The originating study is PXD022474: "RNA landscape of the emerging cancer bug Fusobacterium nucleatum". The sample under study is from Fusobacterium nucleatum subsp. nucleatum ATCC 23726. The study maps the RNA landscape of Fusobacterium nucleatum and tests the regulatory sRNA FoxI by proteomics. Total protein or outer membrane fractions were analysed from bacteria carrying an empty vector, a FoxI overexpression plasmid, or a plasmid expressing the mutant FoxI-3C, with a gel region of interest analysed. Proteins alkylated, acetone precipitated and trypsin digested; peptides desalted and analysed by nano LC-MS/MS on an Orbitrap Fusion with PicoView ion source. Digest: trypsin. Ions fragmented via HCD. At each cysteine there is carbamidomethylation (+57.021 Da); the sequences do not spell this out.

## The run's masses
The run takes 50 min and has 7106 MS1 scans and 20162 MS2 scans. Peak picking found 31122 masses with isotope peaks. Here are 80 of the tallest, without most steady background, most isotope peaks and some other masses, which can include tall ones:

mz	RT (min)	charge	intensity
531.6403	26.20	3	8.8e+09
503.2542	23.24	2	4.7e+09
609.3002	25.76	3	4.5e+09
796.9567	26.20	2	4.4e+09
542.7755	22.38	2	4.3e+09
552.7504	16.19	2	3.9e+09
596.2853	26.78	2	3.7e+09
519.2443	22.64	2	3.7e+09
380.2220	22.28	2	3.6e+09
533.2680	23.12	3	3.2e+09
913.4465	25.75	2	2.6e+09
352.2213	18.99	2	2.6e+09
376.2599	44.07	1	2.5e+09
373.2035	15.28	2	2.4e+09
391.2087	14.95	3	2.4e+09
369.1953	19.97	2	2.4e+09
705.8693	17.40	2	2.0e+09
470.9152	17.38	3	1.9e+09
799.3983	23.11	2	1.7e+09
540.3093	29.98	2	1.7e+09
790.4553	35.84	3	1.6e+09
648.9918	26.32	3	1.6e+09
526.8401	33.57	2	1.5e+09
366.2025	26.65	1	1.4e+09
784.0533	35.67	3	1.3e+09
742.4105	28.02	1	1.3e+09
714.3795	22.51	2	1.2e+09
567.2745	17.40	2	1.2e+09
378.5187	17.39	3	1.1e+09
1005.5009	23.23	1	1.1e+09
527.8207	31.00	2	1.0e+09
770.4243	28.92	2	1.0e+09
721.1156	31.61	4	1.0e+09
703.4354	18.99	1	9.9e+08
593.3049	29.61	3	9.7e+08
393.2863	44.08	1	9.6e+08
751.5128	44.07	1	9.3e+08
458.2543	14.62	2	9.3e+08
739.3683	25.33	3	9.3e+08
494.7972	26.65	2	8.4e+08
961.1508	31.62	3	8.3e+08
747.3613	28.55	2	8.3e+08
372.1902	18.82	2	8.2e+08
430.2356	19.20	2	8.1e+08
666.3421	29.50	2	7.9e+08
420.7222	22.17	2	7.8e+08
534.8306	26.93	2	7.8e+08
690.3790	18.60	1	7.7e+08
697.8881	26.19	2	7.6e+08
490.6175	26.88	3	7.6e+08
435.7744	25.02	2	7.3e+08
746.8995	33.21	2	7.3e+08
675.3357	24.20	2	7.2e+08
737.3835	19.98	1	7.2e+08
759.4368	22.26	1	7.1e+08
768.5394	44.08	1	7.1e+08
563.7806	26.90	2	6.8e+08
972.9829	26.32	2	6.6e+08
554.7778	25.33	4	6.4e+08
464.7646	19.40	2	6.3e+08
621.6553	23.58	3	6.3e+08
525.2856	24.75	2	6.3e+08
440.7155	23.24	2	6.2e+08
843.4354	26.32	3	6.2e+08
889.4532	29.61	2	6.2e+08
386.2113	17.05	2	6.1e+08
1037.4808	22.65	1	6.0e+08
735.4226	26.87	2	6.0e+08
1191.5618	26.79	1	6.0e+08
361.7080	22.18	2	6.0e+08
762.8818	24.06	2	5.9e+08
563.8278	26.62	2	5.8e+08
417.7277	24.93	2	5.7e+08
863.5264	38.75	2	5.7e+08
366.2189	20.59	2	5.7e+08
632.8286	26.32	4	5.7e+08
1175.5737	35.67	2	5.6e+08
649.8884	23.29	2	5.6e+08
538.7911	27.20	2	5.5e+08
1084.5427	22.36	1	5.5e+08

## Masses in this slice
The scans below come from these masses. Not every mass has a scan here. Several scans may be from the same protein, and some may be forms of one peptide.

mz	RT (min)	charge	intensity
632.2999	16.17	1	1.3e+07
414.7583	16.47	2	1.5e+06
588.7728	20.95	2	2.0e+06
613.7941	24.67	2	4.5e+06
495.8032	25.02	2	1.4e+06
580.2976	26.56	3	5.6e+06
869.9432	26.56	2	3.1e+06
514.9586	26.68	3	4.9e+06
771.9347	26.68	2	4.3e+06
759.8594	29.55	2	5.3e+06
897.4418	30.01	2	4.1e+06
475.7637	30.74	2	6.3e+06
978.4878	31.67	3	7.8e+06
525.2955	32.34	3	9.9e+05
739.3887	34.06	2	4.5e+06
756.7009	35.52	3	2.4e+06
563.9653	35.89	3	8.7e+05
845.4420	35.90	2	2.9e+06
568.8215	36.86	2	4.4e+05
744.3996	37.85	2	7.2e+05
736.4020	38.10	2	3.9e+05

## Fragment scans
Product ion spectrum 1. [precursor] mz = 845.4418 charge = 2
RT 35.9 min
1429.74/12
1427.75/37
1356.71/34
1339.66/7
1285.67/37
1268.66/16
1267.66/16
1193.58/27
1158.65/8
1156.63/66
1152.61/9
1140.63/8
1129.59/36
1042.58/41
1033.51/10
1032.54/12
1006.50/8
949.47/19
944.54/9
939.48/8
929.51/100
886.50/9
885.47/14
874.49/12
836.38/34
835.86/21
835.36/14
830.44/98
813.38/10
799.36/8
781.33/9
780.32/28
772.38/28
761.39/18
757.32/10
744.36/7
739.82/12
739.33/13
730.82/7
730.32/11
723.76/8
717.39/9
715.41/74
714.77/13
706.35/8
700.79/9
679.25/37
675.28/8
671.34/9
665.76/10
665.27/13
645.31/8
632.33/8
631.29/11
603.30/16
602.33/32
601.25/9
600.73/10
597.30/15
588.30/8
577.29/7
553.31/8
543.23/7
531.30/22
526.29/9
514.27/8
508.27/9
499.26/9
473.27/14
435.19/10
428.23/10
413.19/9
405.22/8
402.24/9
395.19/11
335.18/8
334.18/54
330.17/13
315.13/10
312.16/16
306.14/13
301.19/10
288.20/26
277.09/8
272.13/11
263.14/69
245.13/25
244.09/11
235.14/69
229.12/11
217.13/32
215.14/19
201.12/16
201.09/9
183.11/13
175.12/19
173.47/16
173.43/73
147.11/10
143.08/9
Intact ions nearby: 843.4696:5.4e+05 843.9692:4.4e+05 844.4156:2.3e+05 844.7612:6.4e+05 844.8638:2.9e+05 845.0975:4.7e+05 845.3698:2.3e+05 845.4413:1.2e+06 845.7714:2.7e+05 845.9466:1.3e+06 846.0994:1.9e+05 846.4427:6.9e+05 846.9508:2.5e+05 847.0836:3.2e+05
Proposed peptides:
#1 VYAAENLVDLANELR (99%)
Fragment assignments: 929.51: y8; 830.44: y7; 715.41: y6; 263.14: b2; 235.14: a2; 1156.63: y10; 334.18: b3; 1042.58: y9; 1427.75: y13; 1285.67: y11; 1356.71: y12; 602.33: y5; 288.20: y2; 245.13: b2-H2O; 175.12: y1; 761.39: b7; 1268.66: y11-NH3; 1267.66: y11-H2O; 306.14: int. YAA; 244.09: int. EN; 272.13: int. AAE; 435.19: int. YAAE; 315.13: int. AEN; 201.09: int. AE; 143.08: int. AA; 405.22: b4; 514.27: y4-NH3; 744.36: b7-NH3

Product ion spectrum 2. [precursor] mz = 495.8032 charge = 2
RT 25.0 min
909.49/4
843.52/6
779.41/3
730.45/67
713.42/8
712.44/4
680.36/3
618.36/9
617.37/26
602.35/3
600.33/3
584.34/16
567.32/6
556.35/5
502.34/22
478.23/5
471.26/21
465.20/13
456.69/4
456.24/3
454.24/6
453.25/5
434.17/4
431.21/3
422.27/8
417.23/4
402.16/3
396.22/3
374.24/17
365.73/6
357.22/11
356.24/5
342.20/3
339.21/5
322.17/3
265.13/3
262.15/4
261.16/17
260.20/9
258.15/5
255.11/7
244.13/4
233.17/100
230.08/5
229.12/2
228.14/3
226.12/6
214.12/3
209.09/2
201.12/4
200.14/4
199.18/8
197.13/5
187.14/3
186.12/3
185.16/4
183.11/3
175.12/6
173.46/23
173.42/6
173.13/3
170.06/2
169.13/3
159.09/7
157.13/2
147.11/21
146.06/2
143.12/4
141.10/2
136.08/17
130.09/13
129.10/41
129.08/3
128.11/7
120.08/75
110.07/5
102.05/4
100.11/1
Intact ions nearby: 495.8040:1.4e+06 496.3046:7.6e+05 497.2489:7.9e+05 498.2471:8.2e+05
Proposed peptides:
#1 FILDKNLK (99%)
Fragment assignments: 233.17: a2; 120.08: immonium F; 730.45: y6; 129.10: y1-H2O; 617.37: b5; 502.34: y4; 471.26: b4-H2O; 147.11: y1; 374.24: b3; 261.16: b2; 130.09: y1-NH3; 357.22: y3-NH3; 260.20: y2; 422.27: y7++; 713.42: y6-NH3; 843.52: y7; 365.73: y6++; 356.24: b3-H2O; 200.14: int. NL-CO; 712.44: y6-H2O; 600.33: b5-NH3; 228.14: int. NL

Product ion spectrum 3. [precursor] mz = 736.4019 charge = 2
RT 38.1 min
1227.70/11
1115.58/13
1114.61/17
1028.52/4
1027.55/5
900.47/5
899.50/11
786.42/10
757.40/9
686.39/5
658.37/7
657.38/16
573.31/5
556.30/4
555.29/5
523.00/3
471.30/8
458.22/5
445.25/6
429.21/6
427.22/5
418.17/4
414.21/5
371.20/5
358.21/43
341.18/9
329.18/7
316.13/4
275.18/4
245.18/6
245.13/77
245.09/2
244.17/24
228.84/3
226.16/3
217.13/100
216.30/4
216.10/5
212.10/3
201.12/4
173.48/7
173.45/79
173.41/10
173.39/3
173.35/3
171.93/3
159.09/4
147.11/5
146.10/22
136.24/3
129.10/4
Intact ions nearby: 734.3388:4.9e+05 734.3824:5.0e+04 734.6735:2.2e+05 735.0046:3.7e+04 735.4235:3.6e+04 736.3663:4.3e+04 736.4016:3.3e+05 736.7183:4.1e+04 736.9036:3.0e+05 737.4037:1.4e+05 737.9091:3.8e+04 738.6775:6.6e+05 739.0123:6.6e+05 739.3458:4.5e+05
Proposed peptides:
#1 [Delta:H(2)C(2)]-AFLSQIEWLNPK (85%)
Fragment assignments: 217.13: a2; 245.13: b2; 358.21: b3; 244.17: y2; 1114.61: b9; 657.38: y5; 899.50: y7; 786.42: y6; 341.18: y3-NH3; 471.30: y4; 329.18: int. LSQ; 429.21: int. IEW; 445.25: b4; 1027.55: y8; 216.10: int. SQ; 458.22: int. SQIE; 555.29: b5-H2O; 147.11: y1; 686.39: b6; 414.21: int. WLN; 573.31: b5; 129.10: y1-H2O; 316.13: int. EW; 201.12: int. LS; 159.09: immonium W; 212.10: int. NP

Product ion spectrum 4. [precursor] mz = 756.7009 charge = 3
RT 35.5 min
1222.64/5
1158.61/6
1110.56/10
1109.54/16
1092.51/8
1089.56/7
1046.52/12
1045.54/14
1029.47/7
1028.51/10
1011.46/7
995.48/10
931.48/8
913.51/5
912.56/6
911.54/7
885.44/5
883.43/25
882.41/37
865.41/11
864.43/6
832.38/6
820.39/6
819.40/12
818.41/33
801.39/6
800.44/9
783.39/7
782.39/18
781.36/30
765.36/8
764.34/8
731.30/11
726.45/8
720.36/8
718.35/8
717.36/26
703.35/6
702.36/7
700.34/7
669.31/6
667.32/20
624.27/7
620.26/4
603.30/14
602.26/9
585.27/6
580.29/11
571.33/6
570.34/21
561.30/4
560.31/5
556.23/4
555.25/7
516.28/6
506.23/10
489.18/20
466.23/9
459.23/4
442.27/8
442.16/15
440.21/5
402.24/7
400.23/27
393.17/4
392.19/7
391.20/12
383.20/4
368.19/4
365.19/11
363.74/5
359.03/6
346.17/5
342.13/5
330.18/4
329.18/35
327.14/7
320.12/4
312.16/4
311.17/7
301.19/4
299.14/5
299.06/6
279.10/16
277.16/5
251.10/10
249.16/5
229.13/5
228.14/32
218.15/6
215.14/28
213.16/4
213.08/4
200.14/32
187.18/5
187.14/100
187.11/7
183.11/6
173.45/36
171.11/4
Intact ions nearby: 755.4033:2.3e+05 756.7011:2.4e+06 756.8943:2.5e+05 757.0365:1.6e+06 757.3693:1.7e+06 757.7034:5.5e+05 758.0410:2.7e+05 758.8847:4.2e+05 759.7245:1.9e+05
Proposed peptides:
#1 TINLYDYYLNLTNSNTM[Oxidation]AK (99%)
Fragment assignments: 187.14: a2; 882.41: y8; 329.18: b3; 818.41: y8-CH4SO; 200.14: y2-H2O; 781.36: y7; 215.14: b2; 717.36: y7-CH4SO; 883.43: b7; 667.32: y6; 1109.54: y10; 1045.54: y10-CH4SO; 603.30: y11-NH3++; 391.20: int. NLY; 865.41: b7-H2O; 365.19: y3; 580.29: y5; 995.48: y9; 466.23: y4; 764.34: y7-NH3; 442.27: b4; 720.36: b6; 1092.51: y10-NH3; 702.36: b6-H2O; 311.17: b3-H2O; 402.24: y4-CH4SO; 1029.47: b8-NH3; 555.25: int. LYDY; 218.15: y2; 703.35: b6-NH3; 832.38: y14++; 516.28: y5-CH4SO; 1222.64: y11; 312.16: b3-NH3; 301.19: a3

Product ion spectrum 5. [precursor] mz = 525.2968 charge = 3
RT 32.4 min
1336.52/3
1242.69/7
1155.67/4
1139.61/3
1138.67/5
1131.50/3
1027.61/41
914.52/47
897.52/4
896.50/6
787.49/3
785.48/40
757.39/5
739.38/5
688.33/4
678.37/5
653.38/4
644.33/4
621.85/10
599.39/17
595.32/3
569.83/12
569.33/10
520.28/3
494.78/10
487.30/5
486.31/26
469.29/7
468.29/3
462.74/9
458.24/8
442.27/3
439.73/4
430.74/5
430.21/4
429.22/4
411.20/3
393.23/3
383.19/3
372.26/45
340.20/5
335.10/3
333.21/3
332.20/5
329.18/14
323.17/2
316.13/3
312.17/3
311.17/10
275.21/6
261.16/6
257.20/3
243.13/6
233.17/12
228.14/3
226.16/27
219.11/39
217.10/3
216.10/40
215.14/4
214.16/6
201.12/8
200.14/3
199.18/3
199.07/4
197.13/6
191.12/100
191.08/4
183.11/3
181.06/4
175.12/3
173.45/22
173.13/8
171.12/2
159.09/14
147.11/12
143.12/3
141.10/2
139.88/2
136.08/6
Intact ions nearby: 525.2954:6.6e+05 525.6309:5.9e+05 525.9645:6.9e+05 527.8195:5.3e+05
Proposed peptides:
#1 AFLSQIEWLNPKK (99%)
Fragment assignments: 191.12: a2; 914.52: y7; 372.26: y3; 1027.61: y8; 216.10: int. SQ; 785.48: y6; 219.11: b2; 226.16: int. PK; 486.31: y4; 599.39: y5; 159.09: immonium W; 329.18: int. LSQ; 147.11: y1; 569.83: y9-NH3++; 233.17: int. FL-CO; 311.17: int. LSQ-H2O; 621.85: y10++; 569.33: y9-H2O++; 173.13: int. LS-CO; 201.12: int. LS; 1242.69: y10; 469.29: y4-NH3; 275.21: y2; 261.16: int. FL; 896.50: y7-H2O; 340.20: int. NPK; 332.20: b3; 1155.67: y9; 442.27: int. LSQI; 257.20: y2-H2O; 393.23: y6++; 183.11: int. LS-H2O; 228.14: int. LN

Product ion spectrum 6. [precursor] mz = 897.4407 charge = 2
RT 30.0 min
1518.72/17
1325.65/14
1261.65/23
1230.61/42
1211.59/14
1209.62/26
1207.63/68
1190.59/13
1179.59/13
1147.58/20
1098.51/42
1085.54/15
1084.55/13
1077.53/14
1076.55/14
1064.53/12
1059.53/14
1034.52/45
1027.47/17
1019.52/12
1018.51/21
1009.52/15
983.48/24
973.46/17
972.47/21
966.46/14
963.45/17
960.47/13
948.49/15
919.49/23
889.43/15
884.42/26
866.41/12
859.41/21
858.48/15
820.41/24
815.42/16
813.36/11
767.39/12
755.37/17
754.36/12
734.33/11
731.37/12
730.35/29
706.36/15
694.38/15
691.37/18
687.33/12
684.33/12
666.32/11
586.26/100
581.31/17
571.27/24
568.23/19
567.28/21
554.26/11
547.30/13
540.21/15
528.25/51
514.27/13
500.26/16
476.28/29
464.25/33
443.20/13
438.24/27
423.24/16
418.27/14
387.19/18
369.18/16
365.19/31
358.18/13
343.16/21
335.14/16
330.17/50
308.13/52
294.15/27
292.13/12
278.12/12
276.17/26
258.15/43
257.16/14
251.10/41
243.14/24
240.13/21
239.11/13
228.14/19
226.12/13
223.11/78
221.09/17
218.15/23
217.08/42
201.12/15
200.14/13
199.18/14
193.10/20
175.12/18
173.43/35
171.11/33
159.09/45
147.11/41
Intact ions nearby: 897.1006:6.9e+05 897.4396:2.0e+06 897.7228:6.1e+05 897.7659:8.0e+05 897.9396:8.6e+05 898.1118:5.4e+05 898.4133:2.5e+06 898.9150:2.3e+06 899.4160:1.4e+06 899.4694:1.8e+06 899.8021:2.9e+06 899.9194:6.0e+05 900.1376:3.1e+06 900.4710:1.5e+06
Proposed peptides:
#1 FKFGNDILEYEYQK (90%)
Fragment assignments: 258.15: y2-NH3; 147.11: y1; 730.35: y5; 438.24: y3; 276.17: b2; 972.47: y7; 567.28: y4; 1518.72: y12; 423.24: b3; 1085.54: y8; 257.16: y2-H2O; 1064.53: b9

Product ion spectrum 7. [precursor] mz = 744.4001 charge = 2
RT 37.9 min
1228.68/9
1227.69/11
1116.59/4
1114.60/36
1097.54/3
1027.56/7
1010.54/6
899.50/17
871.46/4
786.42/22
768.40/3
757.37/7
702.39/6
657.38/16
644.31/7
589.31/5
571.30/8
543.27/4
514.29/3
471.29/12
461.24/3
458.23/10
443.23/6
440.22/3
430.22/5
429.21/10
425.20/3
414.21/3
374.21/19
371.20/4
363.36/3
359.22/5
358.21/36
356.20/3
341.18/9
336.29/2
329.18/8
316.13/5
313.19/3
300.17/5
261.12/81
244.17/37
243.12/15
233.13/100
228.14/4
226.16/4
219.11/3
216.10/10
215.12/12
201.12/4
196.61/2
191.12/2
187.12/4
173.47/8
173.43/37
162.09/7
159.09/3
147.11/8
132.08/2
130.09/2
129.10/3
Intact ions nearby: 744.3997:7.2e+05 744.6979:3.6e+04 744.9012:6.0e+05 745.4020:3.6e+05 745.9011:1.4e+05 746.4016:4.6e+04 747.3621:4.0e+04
Compared with scan 3, the neutral mass is about 16.00 Da heavier. Recurring here: that scan's y1, y2, y4, y5, y6, y7 and y8. Moved by the same mass: that scan's b2 to 261.12, b3 to 374.21, b4 to 461.24, b5 to 589.31, b6 to 702.39.
Proposed peptides:
#1 [Acetyl]-AFLSQIEWLNPK (85%)
Fragment assignments: 233.13: a2; 261.12: b2; 244.17: y2; 1114.60: y9; 358.21: y3; 786.42: y6; 374.21: b3; 899.50: y7; 657.38: y5; 243.12: b2-H2O; 471.29: y4; 1227.69: y10; 429.21: int. IEW; 458.23: int. SQIE; 216.10: int. SQ; 341.18: y3-NH3; 329.18: int. LSQ; 147.11: y1; 571.30: b5-H2O; 1027.56: y8; 443.23: b4-H2O; 1010.54: y8-NH3; 702.39: b6; 589.31: b5; 316.13: int. EW; 201.12: int. LS; 226.16: y2-H2O; 371.20: int. QIE; 228.14: int. LN; 768.40: y6-H2O; 356.20: b3-H2O; 159.09: immonium W; 461.24: b4; 129.10: y1-H2O; 130.09: y1-NH3

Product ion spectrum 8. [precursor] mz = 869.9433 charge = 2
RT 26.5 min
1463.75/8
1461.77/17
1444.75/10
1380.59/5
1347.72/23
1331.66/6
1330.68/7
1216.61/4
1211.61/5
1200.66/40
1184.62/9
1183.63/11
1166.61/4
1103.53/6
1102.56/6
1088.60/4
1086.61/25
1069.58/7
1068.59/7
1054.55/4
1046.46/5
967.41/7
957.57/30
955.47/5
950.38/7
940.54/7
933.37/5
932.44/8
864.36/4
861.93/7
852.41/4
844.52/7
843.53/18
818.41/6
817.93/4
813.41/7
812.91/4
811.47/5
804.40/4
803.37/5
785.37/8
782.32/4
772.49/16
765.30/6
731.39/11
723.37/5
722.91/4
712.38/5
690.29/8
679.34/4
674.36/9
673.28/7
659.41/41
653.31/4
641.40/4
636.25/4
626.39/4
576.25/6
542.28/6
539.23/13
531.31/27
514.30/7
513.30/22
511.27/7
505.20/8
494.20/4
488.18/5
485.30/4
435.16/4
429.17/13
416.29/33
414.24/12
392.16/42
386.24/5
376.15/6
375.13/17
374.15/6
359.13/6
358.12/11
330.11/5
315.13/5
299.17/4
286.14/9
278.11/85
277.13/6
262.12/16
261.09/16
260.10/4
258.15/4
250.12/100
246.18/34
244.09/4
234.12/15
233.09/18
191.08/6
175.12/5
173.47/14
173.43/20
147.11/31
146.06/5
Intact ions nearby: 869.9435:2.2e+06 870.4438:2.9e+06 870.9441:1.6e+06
Proposed peptides:
#1 NYNFNENAIKDGIVK (99%)
Fragment assignments: 250.12: a2; 278.11: b2; 392.16: b3; 659.41: y6; 1200.66: y11; 246.18: y2; 416.29: y4; 147.11: y1; 957.57: y9; 531.31: y5; 1086.61: y10; 1347.72: y12; 513.30: y5-H2O; 843.53: y8; 375.13: b3-NH3; 1461.77: y13; 262.12: int. NF; 772.49: y7; 261.09: b2-NH3; 234.12: int. NF-CO; 429.17: int. NENA; 539.23: b4; 414.24: int. IKDG; 1183.63: y11-NH3; 731.39: y13++; 1444.75: y13-NH3; 286.14: int. DGI; 674.36: y12++; 505.20: int. NFNE; 813.41: y14++ M+1; 940.54: y9-NH3; 1330.68: y12-NH3; 1069.58: y10-NH3; 1068.59: y10-H2O; 950.38: b8-NH3; 765.30: b6-NH3; 374.15: b3-H2O; 1380.59: b12; 315.13: int. ENA; 812.91: y14++; 804.40: y14-NH3++; 299.17: int. NAI; 782.32: b6; 636.25: b5-NH3; 260.10: b2-H2O; 653.31: b11-H2O++; 641.40: y6-H2O

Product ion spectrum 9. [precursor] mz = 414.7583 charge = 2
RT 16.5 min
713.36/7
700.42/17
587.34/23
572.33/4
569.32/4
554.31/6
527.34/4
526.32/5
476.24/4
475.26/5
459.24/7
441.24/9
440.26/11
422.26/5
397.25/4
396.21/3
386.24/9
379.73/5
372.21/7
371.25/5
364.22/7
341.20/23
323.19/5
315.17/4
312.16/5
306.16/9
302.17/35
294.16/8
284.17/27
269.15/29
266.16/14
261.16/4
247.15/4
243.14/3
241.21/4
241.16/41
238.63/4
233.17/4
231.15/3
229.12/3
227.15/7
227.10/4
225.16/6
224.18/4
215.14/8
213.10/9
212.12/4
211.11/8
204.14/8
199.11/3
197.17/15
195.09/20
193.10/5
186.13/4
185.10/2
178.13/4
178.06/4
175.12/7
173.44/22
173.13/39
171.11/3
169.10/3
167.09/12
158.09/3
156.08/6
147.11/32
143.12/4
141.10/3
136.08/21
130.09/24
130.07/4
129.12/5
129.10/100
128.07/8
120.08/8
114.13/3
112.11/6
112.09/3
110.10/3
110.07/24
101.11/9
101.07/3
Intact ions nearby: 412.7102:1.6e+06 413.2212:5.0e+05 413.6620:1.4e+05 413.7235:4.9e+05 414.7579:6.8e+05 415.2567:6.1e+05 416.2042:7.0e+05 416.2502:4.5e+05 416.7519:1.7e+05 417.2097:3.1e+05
Proposed peptides:
#1 KLFVGHK (99%)
Fragment assignments: 129.10: y1-H2O; 147.11: y1; 284.17: y2; 110.07: immonium H; 130.09: y1-NH3; 587.34: y5; 341.20: y3; 700.42: y6; 266.16: y2-H2O; 440.26: y4; 101.11: a1; 120.08: immonium F; 225.16: b2-NH3; 371.25: b3-H2O; 224.18: b2-H2O; 527.34: b5-H2O

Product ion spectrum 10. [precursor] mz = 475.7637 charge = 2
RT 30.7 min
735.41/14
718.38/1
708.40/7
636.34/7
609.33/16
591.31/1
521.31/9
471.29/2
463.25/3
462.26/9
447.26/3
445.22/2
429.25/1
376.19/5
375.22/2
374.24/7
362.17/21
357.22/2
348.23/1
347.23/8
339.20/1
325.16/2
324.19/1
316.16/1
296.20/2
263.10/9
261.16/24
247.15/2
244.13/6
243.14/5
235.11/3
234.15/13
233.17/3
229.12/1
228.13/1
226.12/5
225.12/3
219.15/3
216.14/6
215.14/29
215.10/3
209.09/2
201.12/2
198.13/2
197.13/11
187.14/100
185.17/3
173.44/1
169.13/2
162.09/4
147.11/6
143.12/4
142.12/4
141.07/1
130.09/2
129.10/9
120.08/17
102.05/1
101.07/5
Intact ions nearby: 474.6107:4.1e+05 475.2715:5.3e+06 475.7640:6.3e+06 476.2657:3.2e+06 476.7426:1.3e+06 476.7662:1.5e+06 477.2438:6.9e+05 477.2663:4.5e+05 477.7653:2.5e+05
Proposed peptides:
#1 ELVFDLSK (99%)
Fragment assignments: 215.14: a2; 362.17: int. VFD; 120.08: immonium F; 609.33: y5; 234.15: y2; 462.26: y4; 129.10: y1-H2O; 347.23: y3; 708.40: y6; 147.11: y1; 376.19: int. FDL; 225.12: b2-H2O; 130.09: y1-NH3; 591.31: y5-H2O; 324.19: b3-H2O; 102.05: a1
Another precursor seems to contribute: TIVDFLNK, charge 2, m/z 475.27; its peaks: 261.16: y2; 374.24: y3; 521.31: y4; 636.34: y5; 735.41: y6

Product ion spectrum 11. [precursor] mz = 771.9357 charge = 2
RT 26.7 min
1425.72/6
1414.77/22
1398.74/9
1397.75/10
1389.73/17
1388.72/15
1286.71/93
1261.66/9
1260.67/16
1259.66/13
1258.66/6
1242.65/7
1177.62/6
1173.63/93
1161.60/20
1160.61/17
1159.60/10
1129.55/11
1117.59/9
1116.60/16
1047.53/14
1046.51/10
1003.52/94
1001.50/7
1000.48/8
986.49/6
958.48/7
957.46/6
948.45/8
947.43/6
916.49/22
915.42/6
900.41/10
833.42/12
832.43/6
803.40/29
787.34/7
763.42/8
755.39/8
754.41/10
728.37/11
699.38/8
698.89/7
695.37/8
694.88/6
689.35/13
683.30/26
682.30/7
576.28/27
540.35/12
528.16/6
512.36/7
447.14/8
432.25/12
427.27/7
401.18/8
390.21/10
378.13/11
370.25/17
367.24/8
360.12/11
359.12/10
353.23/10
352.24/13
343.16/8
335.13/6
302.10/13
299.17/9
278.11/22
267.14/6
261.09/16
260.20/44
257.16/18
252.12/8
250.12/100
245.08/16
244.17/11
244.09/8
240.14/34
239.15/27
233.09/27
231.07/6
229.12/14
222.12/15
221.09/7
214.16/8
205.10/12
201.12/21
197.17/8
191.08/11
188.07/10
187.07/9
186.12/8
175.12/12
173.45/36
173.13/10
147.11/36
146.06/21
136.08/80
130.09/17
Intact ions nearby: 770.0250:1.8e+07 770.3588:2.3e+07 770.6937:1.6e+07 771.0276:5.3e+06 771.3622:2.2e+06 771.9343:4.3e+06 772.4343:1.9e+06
Proposed peptides:
#1 KQIGISLNIGENTR (99%)
Fragment assignments: 1003.52: y9; 1286.71: y12; 1173.63: y11; 240.14: b2-NH3; 803.40: y7; 239.15: b2-H2O; 576.28: y5; 916.49: y8; 1414.77: y13; 257.16: b2; 370.25: b3; 1116.60: y10; 352.24: b3-H2O; 689.35: y6; 540.35: b5; 175.12: y1; 390.21: y3; 1397.75: y13-NH3; 299.17: int. QIG; 699.38: y13-NH3++; 763.42: parent-NH3++; 698.89: y13-H2O++; 427.27: b4; 512.36: a5; 986.49: y9-NH3

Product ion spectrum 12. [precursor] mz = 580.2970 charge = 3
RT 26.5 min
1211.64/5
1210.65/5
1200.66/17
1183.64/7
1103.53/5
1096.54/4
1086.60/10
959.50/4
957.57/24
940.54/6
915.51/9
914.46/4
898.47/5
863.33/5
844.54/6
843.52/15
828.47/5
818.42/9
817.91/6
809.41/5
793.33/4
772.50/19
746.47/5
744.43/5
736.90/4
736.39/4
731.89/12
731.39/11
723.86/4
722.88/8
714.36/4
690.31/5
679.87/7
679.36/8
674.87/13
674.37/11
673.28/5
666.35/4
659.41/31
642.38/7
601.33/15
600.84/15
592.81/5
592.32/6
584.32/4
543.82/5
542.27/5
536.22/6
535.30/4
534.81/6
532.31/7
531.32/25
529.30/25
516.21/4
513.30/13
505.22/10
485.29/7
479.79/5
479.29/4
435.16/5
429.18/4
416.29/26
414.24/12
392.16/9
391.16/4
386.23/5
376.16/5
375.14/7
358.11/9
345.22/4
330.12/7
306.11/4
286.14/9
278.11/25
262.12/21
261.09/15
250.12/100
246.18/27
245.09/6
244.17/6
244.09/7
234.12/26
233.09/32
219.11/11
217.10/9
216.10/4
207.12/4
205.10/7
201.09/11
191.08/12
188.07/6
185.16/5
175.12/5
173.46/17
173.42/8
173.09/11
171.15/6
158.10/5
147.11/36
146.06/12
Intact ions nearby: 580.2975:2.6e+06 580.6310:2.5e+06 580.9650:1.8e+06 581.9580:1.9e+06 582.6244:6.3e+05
The same neutral mass as scan 8, in a different charge state and at about the same time. Shared peaks include scan 8's y6, y7, y8, y9, y10, y11, y12++ and y13++.
Proposed peptides:
#1 NYNFNENAIKDGIVK (99%)
Fragment assignments: 250.12: a2; 147.11: y1; 659.41: y6; 246.18: y2; 234.12: int. NF-CO; 416.29: y4; 278.11: b2; 531.32: y5; 957.57: y9; 262.12: int. NF; 772.50: y7; 1200.66: y11; 261.09: b2-NH3; 843.52: y8; 600.84: y11++; 513.30: y5-H2O; 674.87: y12++ M+1; 731.89: y13++ M+1; 414.24: int. IKDG; 674.37: y12++; 731.39: y13++; 1086.60: y10; 286.14: int. DGI; 392.16: b3; 722.88: y13-NH3++; 642.38: y6-NH3; 244.09: int. NE; 375.14: b3-NH3; 1183.64: y11-NH3; 592.32: y11-NH3++; 940.54: y9-NH3; 534.81: y10-H2O++; 543.82: y10++; 479.79: y9++ M+1; 479.29: y9++; 535.30: y10-NH3++; 216.10: int. NE-CO

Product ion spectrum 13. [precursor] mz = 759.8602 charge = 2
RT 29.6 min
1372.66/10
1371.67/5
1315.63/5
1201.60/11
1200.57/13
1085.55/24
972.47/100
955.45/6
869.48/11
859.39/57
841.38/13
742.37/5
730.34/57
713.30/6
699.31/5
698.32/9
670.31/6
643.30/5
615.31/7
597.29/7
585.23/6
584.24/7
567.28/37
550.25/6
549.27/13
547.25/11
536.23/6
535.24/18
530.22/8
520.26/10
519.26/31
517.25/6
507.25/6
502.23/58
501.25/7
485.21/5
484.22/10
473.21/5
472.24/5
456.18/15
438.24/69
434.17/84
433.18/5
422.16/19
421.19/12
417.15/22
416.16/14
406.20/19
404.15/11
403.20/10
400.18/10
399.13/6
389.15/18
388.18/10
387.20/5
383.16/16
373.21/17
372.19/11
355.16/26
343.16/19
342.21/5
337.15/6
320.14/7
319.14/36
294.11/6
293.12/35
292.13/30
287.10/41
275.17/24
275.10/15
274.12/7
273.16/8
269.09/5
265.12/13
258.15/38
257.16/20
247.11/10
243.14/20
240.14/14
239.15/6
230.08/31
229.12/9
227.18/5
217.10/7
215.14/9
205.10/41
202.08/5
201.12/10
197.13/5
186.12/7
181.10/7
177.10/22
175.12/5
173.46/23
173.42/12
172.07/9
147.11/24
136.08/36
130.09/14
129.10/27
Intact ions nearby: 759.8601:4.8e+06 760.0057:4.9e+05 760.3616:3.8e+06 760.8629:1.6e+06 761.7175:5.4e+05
Against scan 6, this peptide measures about 275.16 Da lighter. Recurring here: that scan's y1, y3, y4, y5, y7 and y8.
Proposed peptides:
#1 FGNDILEYEYQK (99%)
Fragment assignments: 972.47: y7; 434.17: b4; 438.24: y3; 859.39: y6; 730.34: y5; 205.10: b2; 287.10: int. GND; 258.15: y2-NH3; 567.28: y4; 319.14: b3; 136.08: immonium Y; 293.12: int. EY; 519.26: a5; 230.08: int. ND; 292.13: int. YQ; 129.10: y1-H2O; 275.17: y2; 147.11: y1; 1085.55: y8; 417.15: b4-NH3; 177.10: a2; 243.14: int. LE; 257.16: y2-H2O; 406.20: int. LEY; 343.16: int. NDI; 535.24: int. LEYE; 275.10: int. EY-H2O; 416.16: b4-H2O; 130.09: y1-NH3; 841.38: y6-H2O; 549.27: y4-H2O; 1200.57: y9; 265.12: int. EY-CO; 421.19: y6-H2O++; 547.25: b5; 201.12: int. DI-CO; 400.18: int. GNDI; 229.12: int. DI; 215.14: int. LE-CO; 172.07: int. GN; 530.22: b5-NH3; 955.45: y7-NH3; 550.25: y4-NH3; 227.18: int. IL; 202.08: int. ND-CO

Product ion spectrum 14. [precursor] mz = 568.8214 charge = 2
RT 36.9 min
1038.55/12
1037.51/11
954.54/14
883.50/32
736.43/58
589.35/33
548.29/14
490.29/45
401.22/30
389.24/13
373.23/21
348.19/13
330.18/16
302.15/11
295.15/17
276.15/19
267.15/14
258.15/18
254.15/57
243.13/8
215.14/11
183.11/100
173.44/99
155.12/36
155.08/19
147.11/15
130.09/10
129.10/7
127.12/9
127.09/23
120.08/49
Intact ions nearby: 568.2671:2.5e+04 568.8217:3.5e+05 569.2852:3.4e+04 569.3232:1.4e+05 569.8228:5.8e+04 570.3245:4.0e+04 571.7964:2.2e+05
Proposed peptides:
#1 [Delta:H(2)C(2)]-VGAFFVTLEK (90%)
Fragment assignments: 183.11: b2; 736.43: y6; 254.15: b3; 120.08: immonium F; 490.29: y4; 155.12: a2; 589.35: y5; 883.50: y7; 401.22: b4; 373.23: a4; 276.15: y2; 258.15: y2-H2O; 295.15: int. FF; 147.11: y1; 954.54: y8; 548.29: b5; 267.15: int. FF-CO; 348.19: int. FVT; 389.24: y3; 130.09: y1-NH3; 243.13: int. LE; 129.10: y1-H2O

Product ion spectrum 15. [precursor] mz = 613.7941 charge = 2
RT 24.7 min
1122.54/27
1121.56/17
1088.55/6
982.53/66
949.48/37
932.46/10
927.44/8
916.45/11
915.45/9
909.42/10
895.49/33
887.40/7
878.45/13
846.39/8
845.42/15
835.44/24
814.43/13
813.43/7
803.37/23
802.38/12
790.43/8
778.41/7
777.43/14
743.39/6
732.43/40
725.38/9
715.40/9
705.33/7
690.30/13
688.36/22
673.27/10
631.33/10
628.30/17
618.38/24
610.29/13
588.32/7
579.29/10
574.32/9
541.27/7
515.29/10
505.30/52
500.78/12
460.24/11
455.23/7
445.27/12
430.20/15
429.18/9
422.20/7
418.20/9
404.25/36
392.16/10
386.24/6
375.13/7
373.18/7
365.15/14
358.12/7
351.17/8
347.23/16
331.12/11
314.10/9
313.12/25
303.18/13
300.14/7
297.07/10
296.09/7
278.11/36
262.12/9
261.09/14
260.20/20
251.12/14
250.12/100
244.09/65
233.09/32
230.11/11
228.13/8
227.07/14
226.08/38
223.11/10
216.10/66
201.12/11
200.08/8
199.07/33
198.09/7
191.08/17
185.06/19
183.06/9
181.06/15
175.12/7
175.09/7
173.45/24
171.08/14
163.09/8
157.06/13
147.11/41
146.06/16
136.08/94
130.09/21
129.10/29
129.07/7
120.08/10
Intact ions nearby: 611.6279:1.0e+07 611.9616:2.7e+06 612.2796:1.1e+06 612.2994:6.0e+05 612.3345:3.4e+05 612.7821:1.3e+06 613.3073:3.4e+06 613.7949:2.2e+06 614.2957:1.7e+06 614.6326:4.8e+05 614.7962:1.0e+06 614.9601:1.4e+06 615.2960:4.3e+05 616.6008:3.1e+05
Against scan 12, the neutral mass is about 512.30 Da lighter. Shared peaks include that scan's b2, b3 and y1. Shifted by that mass: that scan's y7 to 260.20 (y2 here), y9 to 445.27 (y4 here), y11 to 688.36 (y6 here).
Proposed peptides:
#1 NYNFNENAIK (99%)
Fragment assignments: 250.12: a2; 136.08: immonium Y; 147.11: y1; 949.48: y8; 278.11: b2; 129.10: y1-H2O; 835.44: y7; 688.36: y6; 130.09: y1-NH3; 260.20: y2; 261.09: b2-NH3; 445.27: y4; 120.08: immonium F; 932.46: y8-NH3; 392.16: b3; 574.32: y5; 429.18: int. NENA; 375.13: b3-NH3

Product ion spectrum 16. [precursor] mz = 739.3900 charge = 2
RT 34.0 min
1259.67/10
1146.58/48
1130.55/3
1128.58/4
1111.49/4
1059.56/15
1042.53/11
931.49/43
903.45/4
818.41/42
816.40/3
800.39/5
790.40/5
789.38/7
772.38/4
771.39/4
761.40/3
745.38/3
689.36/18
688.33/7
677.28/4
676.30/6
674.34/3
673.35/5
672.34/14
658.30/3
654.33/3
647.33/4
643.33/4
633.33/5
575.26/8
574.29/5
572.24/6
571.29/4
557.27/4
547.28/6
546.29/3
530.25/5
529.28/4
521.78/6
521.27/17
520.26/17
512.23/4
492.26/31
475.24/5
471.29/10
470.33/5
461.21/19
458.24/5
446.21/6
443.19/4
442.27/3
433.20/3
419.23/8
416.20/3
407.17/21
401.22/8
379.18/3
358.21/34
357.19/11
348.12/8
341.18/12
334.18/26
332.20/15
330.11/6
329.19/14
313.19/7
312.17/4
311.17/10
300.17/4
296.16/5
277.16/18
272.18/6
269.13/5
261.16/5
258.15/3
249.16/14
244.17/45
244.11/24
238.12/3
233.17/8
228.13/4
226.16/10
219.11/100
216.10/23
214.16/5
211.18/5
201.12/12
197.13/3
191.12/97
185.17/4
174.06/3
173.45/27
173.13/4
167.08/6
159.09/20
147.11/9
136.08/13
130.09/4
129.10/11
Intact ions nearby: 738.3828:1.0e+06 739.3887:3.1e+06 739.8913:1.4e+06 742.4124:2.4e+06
Relative to scan 3, the neutral mass is about 5.98 Da heavier. Recurring here: scan 3's y1, y2 and y4.
Proposed peptides:
#1 AFLSQIEW[Dioxidation]LNPK (90%)
Fragment assignments: 219.11: b2; 191.12: a2; 1146.58: y9; 244.17: y2; 931.49: y7; 818.41: y6; 358.21: y3; 159.09: immonium W; 461.21: int. IEW[Dioxidation]; 689.36: y5; 521.27: y8-H2O++; 1059.56: y8; 332.20: b3; 329.19: int. LSQ; 672.34: y5-NH3; 201.12: int. LS; 341.18: y3-NH3; 129.10: y1-H2O; 1042.53: y8-NH3; 226.16: y2-H2O; 1259.67: y10; 471.29: y4; 311.17: int. LSQ-H2O; 147.11: y1; 348.12: int. EW[Dioxidation]; 233.17: int. FL-CO; 401.22: b4-H2O; 419.23: b4; 330.11: int. EW[Dioxidation]-H2O; 800.39: y6-H2O; 261.16: int. FL; 574.29: int. IEW[Dioxidation]L; 772.38: b7-NH3; 173.13: int. LS-CO; 1128.58: y9-H2O; 443.19: int. IEW[Dioxidation]-H2O; 529.28: b5-H2O; 130.09: y1-NH3; 228.13: int. LN; 442.27: int. LSQI

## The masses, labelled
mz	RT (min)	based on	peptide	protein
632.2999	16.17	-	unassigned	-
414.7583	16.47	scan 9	KLFVGHK	Uncharacterized protein (D5R9W8)
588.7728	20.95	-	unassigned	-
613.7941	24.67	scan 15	NYNFNENAIK	Putative phage tail component domain protein (D5RDQ1)
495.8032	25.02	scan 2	FILDKNLK	Uncharacterized protein (D5R9W8)
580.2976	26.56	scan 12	NYNFNENAIKDGIVK	Putative phage tail component domain protein (D5RDQ1)
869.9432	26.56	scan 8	NYNFNENAIKDGIVK	Putative phage tail component domain protein (D5RDQ1)
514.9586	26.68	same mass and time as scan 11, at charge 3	KQIGISLNIGENTR	Uncharacterized protein (D5R9W8)
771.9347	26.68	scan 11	KQIGISLNIGENTR	Uncharacterized protein (D5R9W8)
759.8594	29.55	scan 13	FGNDILEYEYQK	Putative phage tail component domain protein (D5RDQ1)
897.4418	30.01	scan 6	FKFGNDILEYEYQK	Putative phage tail component domain protein (D5RDQ1)
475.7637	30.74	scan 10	ELVFDLSK	Putative phage tail component domain protein (D5RDQ1)
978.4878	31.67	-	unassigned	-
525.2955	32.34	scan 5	AFLSQIEWLNPKK	Uncharacterized protein (D5R9W8)
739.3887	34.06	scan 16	AFLSQIEW[Dioxidation]LNPK	Uncharacterized protein (D5R9W8)
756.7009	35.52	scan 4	TINLYDYYLNLTNSNTM[Oxidation]AK	Putative phage tail component domain protein (D5RDQ1)
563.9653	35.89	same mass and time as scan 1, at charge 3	VYAAENLVDLANELR	Uncharacterized protein (D5R9W8)
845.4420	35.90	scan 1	VYAAENLVDLANELR	Uncharacterized protein (D5R9W8)
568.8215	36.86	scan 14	[Delta:H(2)C(2)]-VGAFFVTLEK	Uncharacterized protein (D5R9W8)
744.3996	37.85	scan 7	[Acetyl]-AFLSQIEWLNPK	Uncharacterized protein (D5R9W8)
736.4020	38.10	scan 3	[Delta:H(2)C(2)]-AFLSQIEWLNPK	Uncharacterized protein (D5R9W8)

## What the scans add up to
- Scans 1, 2, 3, 5, 7, 9, 11, 14 and 16: 7 peptides of Uncharacterized protein (HMPREF0397_0003, D5R9W8). These scans cover residues 143-176, 183-192, 206-220 and 262-268 of its 329 residues.
- Scans 4, 6, 8, 10, 12, 13 and 15: 6 peptides of Putative phage tail component domain protein (HMPREF0397_1336, D5RDQ1). These scans cover residues 16-23, 26-40, 72-90 and 95-108 of its 370 residues.